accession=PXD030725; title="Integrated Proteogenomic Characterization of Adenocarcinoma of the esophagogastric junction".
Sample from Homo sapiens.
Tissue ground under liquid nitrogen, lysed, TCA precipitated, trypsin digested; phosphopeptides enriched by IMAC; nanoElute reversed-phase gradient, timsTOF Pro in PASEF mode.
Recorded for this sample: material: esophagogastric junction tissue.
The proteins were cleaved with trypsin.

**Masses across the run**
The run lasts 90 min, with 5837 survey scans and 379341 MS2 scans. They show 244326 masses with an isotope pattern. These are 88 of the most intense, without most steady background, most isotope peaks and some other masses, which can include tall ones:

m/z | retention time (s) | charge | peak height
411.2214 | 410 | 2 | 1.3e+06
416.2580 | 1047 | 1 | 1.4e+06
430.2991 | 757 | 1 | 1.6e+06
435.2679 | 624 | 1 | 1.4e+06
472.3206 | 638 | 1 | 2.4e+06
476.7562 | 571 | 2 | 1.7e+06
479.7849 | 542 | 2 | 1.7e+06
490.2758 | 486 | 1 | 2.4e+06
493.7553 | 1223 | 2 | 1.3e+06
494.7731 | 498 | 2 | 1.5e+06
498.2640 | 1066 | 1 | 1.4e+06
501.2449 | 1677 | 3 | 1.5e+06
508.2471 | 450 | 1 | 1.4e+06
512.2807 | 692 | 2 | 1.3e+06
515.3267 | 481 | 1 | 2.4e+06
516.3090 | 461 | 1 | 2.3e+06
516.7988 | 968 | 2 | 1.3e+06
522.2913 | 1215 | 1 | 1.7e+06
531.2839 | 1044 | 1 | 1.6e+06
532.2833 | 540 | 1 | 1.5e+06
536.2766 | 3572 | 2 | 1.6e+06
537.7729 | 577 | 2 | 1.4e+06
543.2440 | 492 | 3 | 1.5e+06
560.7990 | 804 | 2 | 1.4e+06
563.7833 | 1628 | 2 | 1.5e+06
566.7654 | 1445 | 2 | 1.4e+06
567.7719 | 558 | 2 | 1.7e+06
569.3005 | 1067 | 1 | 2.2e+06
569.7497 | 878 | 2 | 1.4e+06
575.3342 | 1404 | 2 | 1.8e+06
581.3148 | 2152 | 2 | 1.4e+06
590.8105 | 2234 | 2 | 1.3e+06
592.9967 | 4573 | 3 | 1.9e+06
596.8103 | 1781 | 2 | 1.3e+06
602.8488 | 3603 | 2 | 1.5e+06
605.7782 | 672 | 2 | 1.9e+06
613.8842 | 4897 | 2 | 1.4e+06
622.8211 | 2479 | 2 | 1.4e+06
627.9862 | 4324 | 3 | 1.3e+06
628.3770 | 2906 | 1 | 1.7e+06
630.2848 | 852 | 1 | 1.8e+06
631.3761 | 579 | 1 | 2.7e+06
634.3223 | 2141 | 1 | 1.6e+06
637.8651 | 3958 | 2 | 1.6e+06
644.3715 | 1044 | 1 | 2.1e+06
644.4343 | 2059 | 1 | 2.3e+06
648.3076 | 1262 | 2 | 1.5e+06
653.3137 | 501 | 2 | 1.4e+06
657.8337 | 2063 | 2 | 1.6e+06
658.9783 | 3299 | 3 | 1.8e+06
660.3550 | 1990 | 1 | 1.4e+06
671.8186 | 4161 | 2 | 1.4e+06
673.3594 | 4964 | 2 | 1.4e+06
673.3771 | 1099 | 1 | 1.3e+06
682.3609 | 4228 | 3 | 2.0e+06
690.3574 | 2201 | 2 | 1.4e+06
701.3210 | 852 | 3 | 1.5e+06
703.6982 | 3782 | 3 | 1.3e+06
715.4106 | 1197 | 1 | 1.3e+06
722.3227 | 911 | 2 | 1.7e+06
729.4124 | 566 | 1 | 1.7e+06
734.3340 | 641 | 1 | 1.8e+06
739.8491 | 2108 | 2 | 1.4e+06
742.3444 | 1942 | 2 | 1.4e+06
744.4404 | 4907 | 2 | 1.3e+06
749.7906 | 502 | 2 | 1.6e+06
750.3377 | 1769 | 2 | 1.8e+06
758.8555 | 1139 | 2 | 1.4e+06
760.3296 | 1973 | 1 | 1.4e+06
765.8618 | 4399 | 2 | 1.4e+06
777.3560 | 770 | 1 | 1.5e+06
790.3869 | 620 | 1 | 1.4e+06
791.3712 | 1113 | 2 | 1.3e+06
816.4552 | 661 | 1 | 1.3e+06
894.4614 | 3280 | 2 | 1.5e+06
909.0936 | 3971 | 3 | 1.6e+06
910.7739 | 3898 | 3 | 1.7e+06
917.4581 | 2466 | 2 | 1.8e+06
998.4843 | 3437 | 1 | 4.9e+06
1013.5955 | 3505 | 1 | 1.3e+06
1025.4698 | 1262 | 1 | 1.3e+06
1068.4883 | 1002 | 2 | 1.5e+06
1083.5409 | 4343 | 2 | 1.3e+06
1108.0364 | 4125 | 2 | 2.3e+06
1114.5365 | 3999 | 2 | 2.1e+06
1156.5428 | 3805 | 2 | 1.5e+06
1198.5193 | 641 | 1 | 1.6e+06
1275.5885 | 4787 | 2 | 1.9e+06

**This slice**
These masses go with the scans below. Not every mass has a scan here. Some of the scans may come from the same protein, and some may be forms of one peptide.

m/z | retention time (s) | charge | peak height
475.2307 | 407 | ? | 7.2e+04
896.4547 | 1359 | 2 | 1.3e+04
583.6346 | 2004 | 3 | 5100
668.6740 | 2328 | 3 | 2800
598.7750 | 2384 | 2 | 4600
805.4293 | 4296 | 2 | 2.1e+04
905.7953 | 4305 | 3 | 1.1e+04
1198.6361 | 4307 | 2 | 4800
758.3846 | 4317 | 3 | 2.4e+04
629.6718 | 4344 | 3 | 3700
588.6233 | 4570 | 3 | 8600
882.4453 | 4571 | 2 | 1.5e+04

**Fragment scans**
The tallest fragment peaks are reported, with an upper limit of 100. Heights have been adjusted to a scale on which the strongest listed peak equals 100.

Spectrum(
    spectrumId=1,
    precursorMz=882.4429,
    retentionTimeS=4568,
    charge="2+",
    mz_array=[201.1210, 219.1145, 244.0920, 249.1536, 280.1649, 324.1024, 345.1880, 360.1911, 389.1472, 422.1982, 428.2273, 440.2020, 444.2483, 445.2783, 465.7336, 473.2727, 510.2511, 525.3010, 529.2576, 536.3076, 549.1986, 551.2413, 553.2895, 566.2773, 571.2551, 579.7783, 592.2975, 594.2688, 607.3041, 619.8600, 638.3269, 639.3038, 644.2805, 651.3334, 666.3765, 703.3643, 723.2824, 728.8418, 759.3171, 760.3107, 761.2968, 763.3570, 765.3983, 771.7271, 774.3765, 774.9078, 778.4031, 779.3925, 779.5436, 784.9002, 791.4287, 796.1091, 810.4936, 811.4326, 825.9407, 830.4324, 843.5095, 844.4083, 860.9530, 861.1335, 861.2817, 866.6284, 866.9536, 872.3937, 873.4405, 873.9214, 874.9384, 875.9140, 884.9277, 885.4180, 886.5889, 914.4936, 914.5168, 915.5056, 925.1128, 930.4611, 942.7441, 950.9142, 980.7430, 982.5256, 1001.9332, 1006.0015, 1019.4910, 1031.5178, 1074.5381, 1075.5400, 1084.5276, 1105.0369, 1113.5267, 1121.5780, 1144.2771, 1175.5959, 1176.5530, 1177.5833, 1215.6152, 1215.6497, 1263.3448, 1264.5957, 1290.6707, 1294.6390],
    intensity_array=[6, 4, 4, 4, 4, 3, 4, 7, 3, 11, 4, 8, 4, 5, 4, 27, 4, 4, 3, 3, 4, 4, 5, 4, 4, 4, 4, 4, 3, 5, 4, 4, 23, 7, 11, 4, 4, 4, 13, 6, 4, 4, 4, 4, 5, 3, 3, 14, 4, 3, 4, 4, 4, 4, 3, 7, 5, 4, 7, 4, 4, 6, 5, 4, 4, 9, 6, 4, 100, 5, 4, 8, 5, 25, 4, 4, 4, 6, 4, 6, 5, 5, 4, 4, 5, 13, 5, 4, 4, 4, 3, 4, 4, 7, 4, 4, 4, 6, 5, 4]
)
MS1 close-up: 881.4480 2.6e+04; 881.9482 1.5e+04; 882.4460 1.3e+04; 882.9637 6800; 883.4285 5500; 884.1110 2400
Leading candidate: KDDLGDDLLQDFIEK (90%)
From: GTPase IMAP family member 8 (GIMAP8, Q8ND71)
Assignments: 529.2576: b5, 536.3076: y4, 644.2805: b6, 651.3334: y5, 703.3643: y12++, 759.3171: b7, 779.3925: y6, 844.4083: a8, 872.3937: b8, 873.4405: p-H2O++, 873.9214: p-NH3++, 1113.5267: b10

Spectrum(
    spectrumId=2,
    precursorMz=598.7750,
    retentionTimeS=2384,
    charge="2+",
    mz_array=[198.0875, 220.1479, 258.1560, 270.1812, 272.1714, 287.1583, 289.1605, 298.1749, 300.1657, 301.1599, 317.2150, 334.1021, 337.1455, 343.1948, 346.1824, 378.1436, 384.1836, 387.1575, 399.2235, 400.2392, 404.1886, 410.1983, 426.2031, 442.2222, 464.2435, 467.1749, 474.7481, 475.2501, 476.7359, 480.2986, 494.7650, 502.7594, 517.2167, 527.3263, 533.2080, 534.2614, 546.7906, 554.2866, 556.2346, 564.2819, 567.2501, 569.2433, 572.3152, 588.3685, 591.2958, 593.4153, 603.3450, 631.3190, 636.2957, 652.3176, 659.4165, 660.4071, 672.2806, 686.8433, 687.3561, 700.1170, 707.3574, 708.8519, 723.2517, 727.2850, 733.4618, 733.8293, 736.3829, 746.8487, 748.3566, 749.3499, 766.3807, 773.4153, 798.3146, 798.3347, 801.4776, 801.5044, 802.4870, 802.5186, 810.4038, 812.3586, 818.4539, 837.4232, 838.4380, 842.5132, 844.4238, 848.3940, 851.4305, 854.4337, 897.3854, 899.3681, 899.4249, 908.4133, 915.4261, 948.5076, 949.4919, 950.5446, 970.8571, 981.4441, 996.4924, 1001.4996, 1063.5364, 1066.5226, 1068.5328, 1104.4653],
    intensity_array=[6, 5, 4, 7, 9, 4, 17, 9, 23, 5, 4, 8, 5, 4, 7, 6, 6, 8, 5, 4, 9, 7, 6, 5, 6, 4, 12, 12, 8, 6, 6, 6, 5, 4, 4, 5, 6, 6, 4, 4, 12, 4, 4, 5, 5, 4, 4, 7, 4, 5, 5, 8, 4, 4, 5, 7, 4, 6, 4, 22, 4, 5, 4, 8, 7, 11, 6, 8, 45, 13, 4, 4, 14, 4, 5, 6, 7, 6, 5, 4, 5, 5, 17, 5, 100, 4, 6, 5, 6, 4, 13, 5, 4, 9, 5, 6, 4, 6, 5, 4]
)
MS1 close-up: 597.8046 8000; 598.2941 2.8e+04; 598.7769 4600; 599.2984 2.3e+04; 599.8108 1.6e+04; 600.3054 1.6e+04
Leading candidate: LWVAC(cam)YN(deam)GGR (99%)
From: Regucalcin (RGN, Q15493)
Assignments: 272.1714: a2, 289.1605: y3, 300.1657: b2, 387.1575: y4-NH3, 404.1886: y4, 567.2501: y5, 727.2850: y6, 798.3146: y7, 897.3854: y8

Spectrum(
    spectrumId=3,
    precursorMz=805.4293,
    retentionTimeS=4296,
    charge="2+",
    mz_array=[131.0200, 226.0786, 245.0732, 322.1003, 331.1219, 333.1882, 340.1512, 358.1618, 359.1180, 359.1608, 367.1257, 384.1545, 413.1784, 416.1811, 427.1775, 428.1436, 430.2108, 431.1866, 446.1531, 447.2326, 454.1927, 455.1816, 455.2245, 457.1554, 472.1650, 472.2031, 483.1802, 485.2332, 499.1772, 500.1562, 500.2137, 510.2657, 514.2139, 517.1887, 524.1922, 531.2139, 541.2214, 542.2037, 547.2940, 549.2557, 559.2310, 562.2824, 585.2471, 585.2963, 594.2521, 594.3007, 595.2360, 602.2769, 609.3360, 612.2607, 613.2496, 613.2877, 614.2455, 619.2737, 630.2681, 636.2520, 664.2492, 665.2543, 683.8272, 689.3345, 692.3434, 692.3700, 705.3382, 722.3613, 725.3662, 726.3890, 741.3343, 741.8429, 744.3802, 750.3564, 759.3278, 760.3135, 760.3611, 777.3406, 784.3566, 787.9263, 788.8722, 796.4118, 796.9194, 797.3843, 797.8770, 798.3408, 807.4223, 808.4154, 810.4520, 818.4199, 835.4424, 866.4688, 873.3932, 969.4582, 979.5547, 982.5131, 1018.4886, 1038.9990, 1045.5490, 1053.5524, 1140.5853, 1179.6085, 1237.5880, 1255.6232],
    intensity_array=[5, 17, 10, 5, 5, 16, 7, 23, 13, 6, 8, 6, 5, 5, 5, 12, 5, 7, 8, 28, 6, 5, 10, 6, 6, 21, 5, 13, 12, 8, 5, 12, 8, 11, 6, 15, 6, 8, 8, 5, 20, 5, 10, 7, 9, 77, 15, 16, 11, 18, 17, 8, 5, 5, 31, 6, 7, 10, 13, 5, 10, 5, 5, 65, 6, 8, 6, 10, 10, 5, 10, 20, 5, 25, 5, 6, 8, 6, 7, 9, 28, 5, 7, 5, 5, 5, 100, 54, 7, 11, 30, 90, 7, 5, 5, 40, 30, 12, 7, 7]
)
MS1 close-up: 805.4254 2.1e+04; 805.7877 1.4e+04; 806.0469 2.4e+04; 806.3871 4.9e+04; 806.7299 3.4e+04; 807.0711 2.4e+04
Leading candidate: SATGNSILGSLVFTSR (90%)
From: GTPase IMAP family member 8 (GIMAP8, Q8ND71)
Assignments: 413.1784: b5-H2O, 431.1866: b5, 500.2137: b6-H2O, 510.2657: y4, 609.3360: y5, 613.2877: b7-H2O, 726.3890: y14++, 744.3802: b8, 796.4118: p-H2O++, 796.9194: p-NH3++, 866.4688: y8, 979.5547: y9
Probably mixed in: LDENSAFLQFNWK (2+), giving 333.1882: y2, 358.1618: b3, 447.2326: y3, 472.2031: b4, 559.2310: b5, 594.3007: y4, 630.2681: b6, 722.3613: y5, 777.3406: b7, 835.4424: y6, 982.5131: y7, 1053.5524: y8, 1140.5853: y9

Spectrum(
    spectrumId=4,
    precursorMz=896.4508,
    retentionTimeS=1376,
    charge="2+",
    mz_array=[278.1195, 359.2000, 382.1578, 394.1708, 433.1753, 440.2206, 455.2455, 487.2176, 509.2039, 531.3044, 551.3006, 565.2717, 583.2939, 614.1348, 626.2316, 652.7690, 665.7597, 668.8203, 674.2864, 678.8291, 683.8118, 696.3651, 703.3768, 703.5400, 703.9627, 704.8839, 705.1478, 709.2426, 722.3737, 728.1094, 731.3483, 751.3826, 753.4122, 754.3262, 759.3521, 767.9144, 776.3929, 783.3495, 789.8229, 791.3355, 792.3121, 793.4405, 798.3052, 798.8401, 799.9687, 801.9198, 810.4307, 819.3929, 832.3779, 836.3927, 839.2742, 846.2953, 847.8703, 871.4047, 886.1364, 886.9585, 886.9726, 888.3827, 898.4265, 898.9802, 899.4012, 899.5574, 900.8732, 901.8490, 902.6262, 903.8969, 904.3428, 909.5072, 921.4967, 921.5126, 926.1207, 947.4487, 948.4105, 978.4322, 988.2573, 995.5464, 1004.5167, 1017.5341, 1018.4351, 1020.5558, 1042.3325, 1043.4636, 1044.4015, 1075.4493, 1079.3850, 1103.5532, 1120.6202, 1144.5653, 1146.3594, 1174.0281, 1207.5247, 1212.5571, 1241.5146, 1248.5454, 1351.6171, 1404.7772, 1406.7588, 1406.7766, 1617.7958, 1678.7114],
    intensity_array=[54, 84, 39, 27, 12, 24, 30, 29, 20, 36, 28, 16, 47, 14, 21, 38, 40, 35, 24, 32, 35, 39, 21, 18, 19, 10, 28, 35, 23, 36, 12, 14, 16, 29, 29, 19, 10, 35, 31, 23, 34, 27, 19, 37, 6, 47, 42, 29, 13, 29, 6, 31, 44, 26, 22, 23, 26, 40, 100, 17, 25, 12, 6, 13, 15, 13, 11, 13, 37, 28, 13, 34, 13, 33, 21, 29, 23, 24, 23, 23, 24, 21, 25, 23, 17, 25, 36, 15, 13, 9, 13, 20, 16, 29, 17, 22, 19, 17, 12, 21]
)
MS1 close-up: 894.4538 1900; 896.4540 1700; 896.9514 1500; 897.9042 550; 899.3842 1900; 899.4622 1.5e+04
Leading candidate: GDSQPSTVVQPLSHPSR (99%)
From: Isoform B of Annexin A13 (ANXA13, P27216-2)
Assignments: 359.2000: y3, 583.2939: y5, 696.3651: y6, 754.3262: b8-H2O, 776.3929: y7-NH3, 793.4405: y7, 801.9198: y15-NH3++, 810.4307: y15++, 871.4047: b9, 921.4967: y8, 1020.5558: y9, 1404.7772: y13, 1617.7958: b16

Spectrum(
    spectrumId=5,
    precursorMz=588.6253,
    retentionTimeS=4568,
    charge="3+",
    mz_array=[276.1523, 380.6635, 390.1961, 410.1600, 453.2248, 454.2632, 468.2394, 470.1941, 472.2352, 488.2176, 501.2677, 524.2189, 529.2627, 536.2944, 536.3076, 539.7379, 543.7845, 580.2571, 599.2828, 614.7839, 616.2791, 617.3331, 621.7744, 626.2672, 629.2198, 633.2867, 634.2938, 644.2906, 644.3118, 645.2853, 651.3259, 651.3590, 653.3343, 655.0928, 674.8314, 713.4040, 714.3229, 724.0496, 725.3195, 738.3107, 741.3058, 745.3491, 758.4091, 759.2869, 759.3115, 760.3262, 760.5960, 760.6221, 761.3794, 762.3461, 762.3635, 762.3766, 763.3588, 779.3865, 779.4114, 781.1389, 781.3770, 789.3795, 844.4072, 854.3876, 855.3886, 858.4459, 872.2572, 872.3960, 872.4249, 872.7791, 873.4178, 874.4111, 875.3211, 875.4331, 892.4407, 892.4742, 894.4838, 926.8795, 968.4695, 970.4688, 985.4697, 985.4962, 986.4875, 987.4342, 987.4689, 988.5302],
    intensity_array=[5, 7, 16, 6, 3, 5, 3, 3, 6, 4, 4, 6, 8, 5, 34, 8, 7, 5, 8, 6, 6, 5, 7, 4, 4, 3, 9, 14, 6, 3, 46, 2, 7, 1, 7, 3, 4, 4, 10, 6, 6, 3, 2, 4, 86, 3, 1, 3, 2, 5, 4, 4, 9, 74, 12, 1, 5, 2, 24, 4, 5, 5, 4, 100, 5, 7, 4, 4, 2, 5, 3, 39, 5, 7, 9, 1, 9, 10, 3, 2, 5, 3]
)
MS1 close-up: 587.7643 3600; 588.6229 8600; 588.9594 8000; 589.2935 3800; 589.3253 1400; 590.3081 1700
The same neutral mass as scan 1, in a different charge state and at about the same time. The peaks in common include that scan's b5, b6, b7, b8, y4, y5 and y6.
Leading candidate: KDDLGDDLLQDFIEK (99%)
From: GTPase IMAP family member 8 (GIMAP8, Q8ND71)
Assignments: 276.1523: y2, 390.1961: y6++, 472.2352: b4, 501.2677: a5, 529.2627: b5, 536.3076: y4, 614.7839: b11++, 626.2672: b6-H2O, 634.2938: y5-NH3, 644.2906: b6, 651.3259: y5, 741.3058: b7-H2O, 759.3115: b7, 761.3794: y6-H2O, 762.3635: y6-NH3, 779.3865: y6, 854.3876: b8-H2O, 855.3886: b8-NH3, 872.3960: b8, 875.4331: y7-NH3, 892.4742: y7, 968.4695: b9-NH3, 985.4962: b9, 988.5302: y8-NH3

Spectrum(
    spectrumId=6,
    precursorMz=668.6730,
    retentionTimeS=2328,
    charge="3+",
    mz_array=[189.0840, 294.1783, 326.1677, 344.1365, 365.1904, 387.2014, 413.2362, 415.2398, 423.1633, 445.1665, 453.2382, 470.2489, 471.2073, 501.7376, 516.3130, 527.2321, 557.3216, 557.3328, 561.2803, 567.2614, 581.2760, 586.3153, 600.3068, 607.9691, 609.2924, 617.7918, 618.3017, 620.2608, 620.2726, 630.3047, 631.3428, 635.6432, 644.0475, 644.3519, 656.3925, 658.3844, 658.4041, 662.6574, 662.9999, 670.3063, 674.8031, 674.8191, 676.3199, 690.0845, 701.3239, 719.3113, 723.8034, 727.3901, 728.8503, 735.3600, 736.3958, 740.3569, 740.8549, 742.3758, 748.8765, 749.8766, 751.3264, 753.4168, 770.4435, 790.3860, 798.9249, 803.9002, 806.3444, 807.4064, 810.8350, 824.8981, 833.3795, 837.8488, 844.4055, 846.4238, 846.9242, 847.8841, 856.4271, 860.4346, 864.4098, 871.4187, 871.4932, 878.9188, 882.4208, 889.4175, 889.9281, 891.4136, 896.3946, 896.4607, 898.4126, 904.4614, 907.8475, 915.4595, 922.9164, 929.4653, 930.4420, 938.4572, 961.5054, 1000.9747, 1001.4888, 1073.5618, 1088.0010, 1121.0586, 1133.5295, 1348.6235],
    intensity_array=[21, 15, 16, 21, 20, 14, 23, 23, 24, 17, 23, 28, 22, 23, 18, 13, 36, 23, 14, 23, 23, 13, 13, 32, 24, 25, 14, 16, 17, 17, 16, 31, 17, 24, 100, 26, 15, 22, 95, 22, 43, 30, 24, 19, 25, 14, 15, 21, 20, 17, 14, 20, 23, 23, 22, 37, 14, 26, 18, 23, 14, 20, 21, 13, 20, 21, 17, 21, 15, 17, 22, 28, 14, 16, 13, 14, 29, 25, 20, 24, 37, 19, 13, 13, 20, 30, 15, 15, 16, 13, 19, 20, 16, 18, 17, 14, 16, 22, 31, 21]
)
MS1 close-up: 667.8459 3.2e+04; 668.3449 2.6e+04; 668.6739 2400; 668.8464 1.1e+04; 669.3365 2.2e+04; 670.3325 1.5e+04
Leading candidate: KVESLVNTN(deam)GGPYHVNFK (90%)
From: GTPase IMAP family member 8 (GIMAP8, Q8ND71)
Assignments: 294.1783: y2, 557.3328: b5, 567.2614: y10++, 609.2924: y11-NH3++, 617.7918: y11++, 644.3519: y5, 656.3925: b6, 662.9999: p-NH3+++, 674.8191: y12++, 740.3569: b14-H2O++, 740.8549: b14-NH3++, 753.4168: b7-NH3, 770.4435: b7, 790.3860: y6-NH3, 807.4064: y6, 846.9242: b16-H2O++, 871.4932: b8, 904.4614: y7, 929.4653: b17++, 938.4572: y17++, 961.5054: y8, 1001.4888: y9-NH3, 1133.5295: y10, 1348.6235: y12

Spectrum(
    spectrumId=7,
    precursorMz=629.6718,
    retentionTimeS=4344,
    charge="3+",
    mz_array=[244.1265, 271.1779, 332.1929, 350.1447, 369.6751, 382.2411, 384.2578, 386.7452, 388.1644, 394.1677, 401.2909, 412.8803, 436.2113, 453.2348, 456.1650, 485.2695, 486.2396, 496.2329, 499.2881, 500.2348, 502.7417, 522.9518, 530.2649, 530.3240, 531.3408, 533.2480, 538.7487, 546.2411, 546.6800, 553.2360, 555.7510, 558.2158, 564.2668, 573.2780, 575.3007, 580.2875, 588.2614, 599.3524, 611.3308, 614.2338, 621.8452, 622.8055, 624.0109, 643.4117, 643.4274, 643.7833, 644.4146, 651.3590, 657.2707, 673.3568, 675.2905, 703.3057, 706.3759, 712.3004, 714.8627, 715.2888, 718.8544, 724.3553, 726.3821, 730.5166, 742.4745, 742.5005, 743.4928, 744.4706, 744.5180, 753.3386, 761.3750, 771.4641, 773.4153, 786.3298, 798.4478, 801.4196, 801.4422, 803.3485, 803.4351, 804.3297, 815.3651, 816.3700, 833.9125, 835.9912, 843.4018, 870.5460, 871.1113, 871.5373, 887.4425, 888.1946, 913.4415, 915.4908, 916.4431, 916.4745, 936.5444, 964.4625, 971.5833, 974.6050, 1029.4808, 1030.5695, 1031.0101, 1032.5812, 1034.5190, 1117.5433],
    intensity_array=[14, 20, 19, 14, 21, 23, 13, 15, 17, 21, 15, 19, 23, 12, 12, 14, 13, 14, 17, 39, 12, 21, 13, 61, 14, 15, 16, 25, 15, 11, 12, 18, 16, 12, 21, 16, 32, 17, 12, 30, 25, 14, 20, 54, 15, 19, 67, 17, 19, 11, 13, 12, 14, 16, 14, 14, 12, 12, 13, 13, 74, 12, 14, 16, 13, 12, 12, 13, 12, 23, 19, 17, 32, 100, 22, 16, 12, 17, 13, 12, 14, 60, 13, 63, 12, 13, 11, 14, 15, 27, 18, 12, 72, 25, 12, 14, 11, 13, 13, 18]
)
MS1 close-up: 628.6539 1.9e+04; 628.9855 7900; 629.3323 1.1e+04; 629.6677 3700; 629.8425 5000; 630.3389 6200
Leading candidate: TNSKDEQITQVLELLR (99%)
From: GTPase IMAP family member 8 (GIMAP8, Q8ND71)
Assignments: 271.1779: y2-NH3, 384.2578: y3-NH3, 401.2909: y3, 500.2348: b9-H2O++, 530.3240: y4, 546.2411: b5, 564.2668: b10-H2O++, 573.2780: b10++, 622.8055: b11++, 624.0109: p-NH3+++, 643.4117: y5, 657.2707: b6-H2O, 675.2905: b6, 742.4745: y6, 786.3298: b7-NH3, 803.3485: b7, 870.5460: y7, 916.4431: b8, 971.5833: y8

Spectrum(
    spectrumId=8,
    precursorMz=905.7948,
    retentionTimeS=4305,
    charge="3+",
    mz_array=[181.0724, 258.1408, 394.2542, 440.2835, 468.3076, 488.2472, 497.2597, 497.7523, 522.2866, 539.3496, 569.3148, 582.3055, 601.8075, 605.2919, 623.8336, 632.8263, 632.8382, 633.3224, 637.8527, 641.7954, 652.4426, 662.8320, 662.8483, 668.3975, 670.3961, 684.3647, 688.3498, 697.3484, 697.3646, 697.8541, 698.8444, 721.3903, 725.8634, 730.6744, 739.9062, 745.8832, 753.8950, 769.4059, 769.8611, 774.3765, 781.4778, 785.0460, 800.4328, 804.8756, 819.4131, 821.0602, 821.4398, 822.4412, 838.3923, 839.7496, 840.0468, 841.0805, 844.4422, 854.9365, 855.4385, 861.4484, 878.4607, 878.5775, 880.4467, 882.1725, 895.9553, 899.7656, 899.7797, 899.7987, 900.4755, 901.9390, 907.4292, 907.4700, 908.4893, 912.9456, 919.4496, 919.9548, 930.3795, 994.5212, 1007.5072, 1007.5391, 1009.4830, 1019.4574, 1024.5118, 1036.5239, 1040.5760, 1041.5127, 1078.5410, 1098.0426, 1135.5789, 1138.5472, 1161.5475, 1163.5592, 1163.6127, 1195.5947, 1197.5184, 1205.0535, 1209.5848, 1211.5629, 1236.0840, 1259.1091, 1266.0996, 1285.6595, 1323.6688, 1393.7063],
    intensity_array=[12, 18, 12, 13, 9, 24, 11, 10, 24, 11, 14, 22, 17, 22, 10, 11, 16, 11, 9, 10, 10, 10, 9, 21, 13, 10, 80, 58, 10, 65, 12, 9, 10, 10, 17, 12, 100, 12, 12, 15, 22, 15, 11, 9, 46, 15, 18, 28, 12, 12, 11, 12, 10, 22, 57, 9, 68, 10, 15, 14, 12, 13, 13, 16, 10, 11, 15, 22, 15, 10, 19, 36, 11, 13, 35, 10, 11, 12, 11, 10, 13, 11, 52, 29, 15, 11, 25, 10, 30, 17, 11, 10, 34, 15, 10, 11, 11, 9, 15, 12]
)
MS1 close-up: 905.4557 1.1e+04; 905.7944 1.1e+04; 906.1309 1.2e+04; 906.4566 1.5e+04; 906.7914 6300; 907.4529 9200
Leading candidate: RPPPSSVNTGGITEIMAEGGELEFVK (85%)
From: RNA N(6)-adenosine-methyltransferase METTL16 (METTL16, Q86W50)
Assignments: 488.2472: b10-H2O++, 497.2597: b10++, 522.2866: y4, 582.3055: b12++, 605.2919: y11++, 623.8336: b13-H2O++, 632.8382: b13++, 688.3498: b14-H2O++, 697.3646: b14++, 721.3903: b7, 753.8950: b15++, 819.4131: b16++, 821.4398: y7, 854.9365: b17++, 861.4484: y8-NH3, 878.4607: y8, 899.7987: p-H2O+++, 919.4496: b18++, 919.9548: b18++ isotope, 1007.5072: y9, 1078.5410: y10, 1163.6127: b12, 1209.5848: y11, 1393.7063: b14
Probably mixed in: VVQIVEIMQQGSQLPC(cam)FHGSSTIR (3+), giving 440.2835: b4, 668.3975: b6, 781.4778: b7, 1040.5760: b9, 1161.5475: y10

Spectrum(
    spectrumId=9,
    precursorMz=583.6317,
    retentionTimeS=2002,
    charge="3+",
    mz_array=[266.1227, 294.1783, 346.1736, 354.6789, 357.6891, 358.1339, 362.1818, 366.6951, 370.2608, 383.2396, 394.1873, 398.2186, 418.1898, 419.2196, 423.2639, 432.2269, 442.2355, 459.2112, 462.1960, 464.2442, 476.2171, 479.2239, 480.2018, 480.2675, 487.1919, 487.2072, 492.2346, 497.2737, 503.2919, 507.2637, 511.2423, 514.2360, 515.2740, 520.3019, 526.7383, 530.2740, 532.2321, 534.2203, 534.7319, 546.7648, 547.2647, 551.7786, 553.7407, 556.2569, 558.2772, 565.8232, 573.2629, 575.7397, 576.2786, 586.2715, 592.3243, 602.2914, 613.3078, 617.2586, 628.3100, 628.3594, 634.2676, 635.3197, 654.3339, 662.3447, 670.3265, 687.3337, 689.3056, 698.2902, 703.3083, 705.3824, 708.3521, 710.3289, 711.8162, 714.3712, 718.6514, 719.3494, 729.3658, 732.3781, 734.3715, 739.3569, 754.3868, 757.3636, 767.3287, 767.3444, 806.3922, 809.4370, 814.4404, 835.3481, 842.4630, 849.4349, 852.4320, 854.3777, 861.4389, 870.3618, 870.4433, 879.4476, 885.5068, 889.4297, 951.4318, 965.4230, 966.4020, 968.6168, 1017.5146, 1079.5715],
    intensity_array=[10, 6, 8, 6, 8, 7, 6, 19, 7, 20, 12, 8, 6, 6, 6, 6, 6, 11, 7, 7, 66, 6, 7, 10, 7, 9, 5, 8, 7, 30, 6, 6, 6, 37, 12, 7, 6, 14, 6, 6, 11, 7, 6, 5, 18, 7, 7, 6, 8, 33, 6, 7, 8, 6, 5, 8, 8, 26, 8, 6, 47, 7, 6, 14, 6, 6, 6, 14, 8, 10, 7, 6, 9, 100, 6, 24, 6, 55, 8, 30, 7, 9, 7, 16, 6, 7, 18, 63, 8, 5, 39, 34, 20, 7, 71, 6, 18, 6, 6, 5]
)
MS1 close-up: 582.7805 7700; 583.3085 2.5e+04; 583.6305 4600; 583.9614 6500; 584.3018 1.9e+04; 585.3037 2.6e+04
Leading candidate: HQGALYSLFPDHHVK (99%)
From: Regucalcin (RGN, Q15493)
Assignments: 266.1227: b2, 357.6891: y6-H2O++, 366.6951: y6++, 383.2396: y3, 394.1873: b4, 487.2072: internal-PDHH, 507.2637: b5, 520.3019: y4, 586.2715: internal-PDHHV, 613.3078: y10-NH3++, 635.3197: y5, 670.3265: b6, 714.3712: y6-H2O, 729.3658: a7, 732.3781: y6, 739.3569: b7-H2O, 757.3636: b7, 852.4320: b8-H2O, 861.4389: y7-H2O, 870.4433: b8, 879.4476: y7, 1017.5146: b9, 1079.5715: y9
Probably mixed in: LTPSGYEWGR (2+), giving 547.2647: y4, 710.3289: y5, 767.3444: y6, 854.3777: y7, 951.4318: y8

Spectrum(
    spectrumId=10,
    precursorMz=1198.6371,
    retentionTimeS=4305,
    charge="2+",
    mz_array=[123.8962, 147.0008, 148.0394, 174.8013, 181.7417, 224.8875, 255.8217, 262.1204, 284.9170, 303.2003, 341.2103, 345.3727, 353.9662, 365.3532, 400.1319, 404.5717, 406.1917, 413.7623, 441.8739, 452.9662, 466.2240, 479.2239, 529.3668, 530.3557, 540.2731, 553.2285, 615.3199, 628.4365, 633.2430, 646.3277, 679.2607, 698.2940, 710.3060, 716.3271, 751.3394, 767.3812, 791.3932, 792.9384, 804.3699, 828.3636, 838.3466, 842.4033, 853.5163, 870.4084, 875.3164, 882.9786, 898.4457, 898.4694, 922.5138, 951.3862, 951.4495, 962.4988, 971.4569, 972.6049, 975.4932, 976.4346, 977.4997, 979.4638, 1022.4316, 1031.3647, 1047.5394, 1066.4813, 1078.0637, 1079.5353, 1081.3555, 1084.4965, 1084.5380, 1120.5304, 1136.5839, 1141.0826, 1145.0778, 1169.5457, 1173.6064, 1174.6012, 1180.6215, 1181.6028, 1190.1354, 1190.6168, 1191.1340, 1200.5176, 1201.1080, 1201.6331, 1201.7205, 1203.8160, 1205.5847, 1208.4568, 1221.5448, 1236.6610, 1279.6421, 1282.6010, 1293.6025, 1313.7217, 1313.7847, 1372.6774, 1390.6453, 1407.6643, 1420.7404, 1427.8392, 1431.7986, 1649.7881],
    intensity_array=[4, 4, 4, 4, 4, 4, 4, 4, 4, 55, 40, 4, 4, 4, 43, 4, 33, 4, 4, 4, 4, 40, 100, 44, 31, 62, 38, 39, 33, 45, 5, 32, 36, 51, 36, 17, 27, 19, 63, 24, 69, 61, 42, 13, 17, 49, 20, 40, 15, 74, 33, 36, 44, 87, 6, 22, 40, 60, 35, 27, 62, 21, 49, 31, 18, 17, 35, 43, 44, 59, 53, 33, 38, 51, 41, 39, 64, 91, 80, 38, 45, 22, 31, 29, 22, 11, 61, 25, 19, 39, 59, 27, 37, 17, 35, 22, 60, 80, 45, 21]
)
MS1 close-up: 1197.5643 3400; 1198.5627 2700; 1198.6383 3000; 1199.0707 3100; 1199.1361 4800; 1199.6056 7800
Leading candidate: QLQSTGPEQNPGTSELTVLLVGK (90%)
From: GTPase IMAP family member 8 (GIMAP8, Q8ND71)
Assignments: 303.2003: y3, 529.3668: y5, 540.2731: b5-H2O, 615.3199: b6, 628.4365: y6, 882.9786: y17-NH3++, 951.4495: b9-H2O, 1066.4813: b10-NH3, 1078.0637: y21++, 1190.1354: p-NH3++, 1313.7847: y13, 1407.6643: b14-H2O, 1649.7881: b16-H2O

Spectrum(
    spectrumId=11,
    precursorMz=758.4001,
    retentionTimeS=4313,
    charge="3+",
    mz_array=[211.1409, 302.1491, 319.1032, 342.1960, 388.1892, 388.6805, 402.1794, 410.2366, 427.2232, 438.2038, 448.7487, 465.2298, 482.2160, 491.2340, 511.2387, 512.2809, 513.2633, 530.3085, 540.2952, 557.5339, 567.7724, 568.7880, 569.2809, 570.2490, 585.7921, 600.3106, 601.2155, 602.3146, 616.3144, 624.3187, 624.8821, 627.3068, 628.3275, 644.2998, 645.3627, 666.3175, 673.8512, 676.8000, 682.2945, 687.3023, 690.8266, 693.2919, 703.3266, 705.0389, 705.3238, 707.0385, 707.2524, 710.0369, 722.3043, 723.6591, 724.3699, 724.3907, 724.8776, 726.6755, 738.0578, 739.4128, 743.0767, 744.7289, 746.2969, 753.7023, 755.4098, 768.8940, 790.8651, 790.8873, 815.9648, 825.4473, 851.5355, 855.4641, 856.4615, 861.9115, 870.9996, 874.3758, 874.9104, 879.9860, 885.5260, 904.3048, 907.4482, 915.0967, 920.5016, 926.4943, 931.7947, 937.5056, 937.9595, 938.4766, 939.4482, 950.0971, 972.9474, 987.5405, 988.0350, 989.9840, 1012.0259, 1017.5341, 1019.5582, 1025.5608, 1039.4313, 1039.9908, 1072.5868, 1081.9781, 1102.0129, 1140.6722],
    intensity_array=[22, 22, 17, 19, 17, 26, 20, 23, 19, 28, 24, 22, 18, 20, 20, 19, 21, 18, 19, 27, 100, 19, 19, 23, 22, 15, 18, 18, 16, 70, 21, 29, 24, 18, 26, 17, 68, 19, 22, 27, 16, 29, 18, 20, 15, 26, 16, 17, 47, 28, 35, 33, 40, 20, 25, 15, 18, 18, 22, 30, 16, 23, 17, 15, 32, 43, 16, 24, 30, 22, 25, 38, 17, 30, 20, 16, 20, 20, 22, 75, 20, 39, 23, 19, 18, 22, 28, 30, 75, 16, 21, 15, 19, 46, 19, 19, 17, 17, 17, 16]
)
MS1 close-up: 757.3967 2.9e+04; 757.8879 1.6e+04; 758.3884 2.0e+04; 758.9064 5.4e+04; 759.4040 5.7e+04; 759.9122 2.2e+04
Leading candidate: HIC(cam)TGPHAFLLVTPLGFYTK isolated at M+1 (65%)
From: GTPase IMAP family member 8 (GIMAP8, Q8ND71), if the peptide is right
Assignments: 402.1794: b7++, 511.2387: b9++, 567.7724: b10++, 624.3187: b11++, 673.8512: b12++, 724.3699: b13++, 724.8776: b13++ isotope, 825.4473: y7, 926.4943: y8, 1025.5608: y9

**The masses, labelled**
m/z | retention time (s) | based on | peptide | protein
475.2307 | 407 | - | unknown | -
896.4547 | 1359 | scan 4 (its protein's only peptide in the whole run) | GDSQPSTVVQPLSHPSR | ANXA13 (rests on one peptide)
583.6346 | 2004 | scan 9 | HQGALYSLFPDHHVK | RGN
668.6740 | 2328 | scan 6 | KVESLVNTN(deam)GGPYHVNFK | GIMAP8
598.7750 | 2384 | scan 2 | LWVAC(cam)YN(deam)GGR | RGN
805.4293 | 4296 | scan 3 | SATGNSILGSLVFTSR | GIMAP8
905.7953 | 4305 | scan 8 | RPPPSSVNTGGITEIMAEGGELEFVK | METTL16
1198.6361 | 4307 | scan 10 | QLQSTGPEQNPGTSELTVLLVGK | GIMAP8
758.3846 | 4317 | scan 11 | HIC(cam)TGPHAFLLVTPLGFYTK isolated at M+1 (uncertain) | GIMAP8, if the peptide is right
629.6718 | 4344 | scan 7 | TNSKDEQITQVLELLR | GIMAP8
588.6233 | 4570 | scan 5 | KDDLGDDLLQDFIEK | GIMAP8
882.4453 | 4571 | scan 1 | KDDLGDDLLQDFIEK | GIMAP8

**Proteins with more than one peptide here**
- Scans 1, 3, 5, 6, 7 and 10: 5 peptides of GTPase IMAP family member 8 (GIMAP8, Q8ND71). These scans cover residues 136-150, 172-205, 233-255 and 452-467 of its 665 residues. Scan 11 may belong here too.
- Scans 2 and 9: 2 peptides of Regucalcin (RGN, Q15493). These scans cover residues 130-144 and 214-223 of its 299 residues.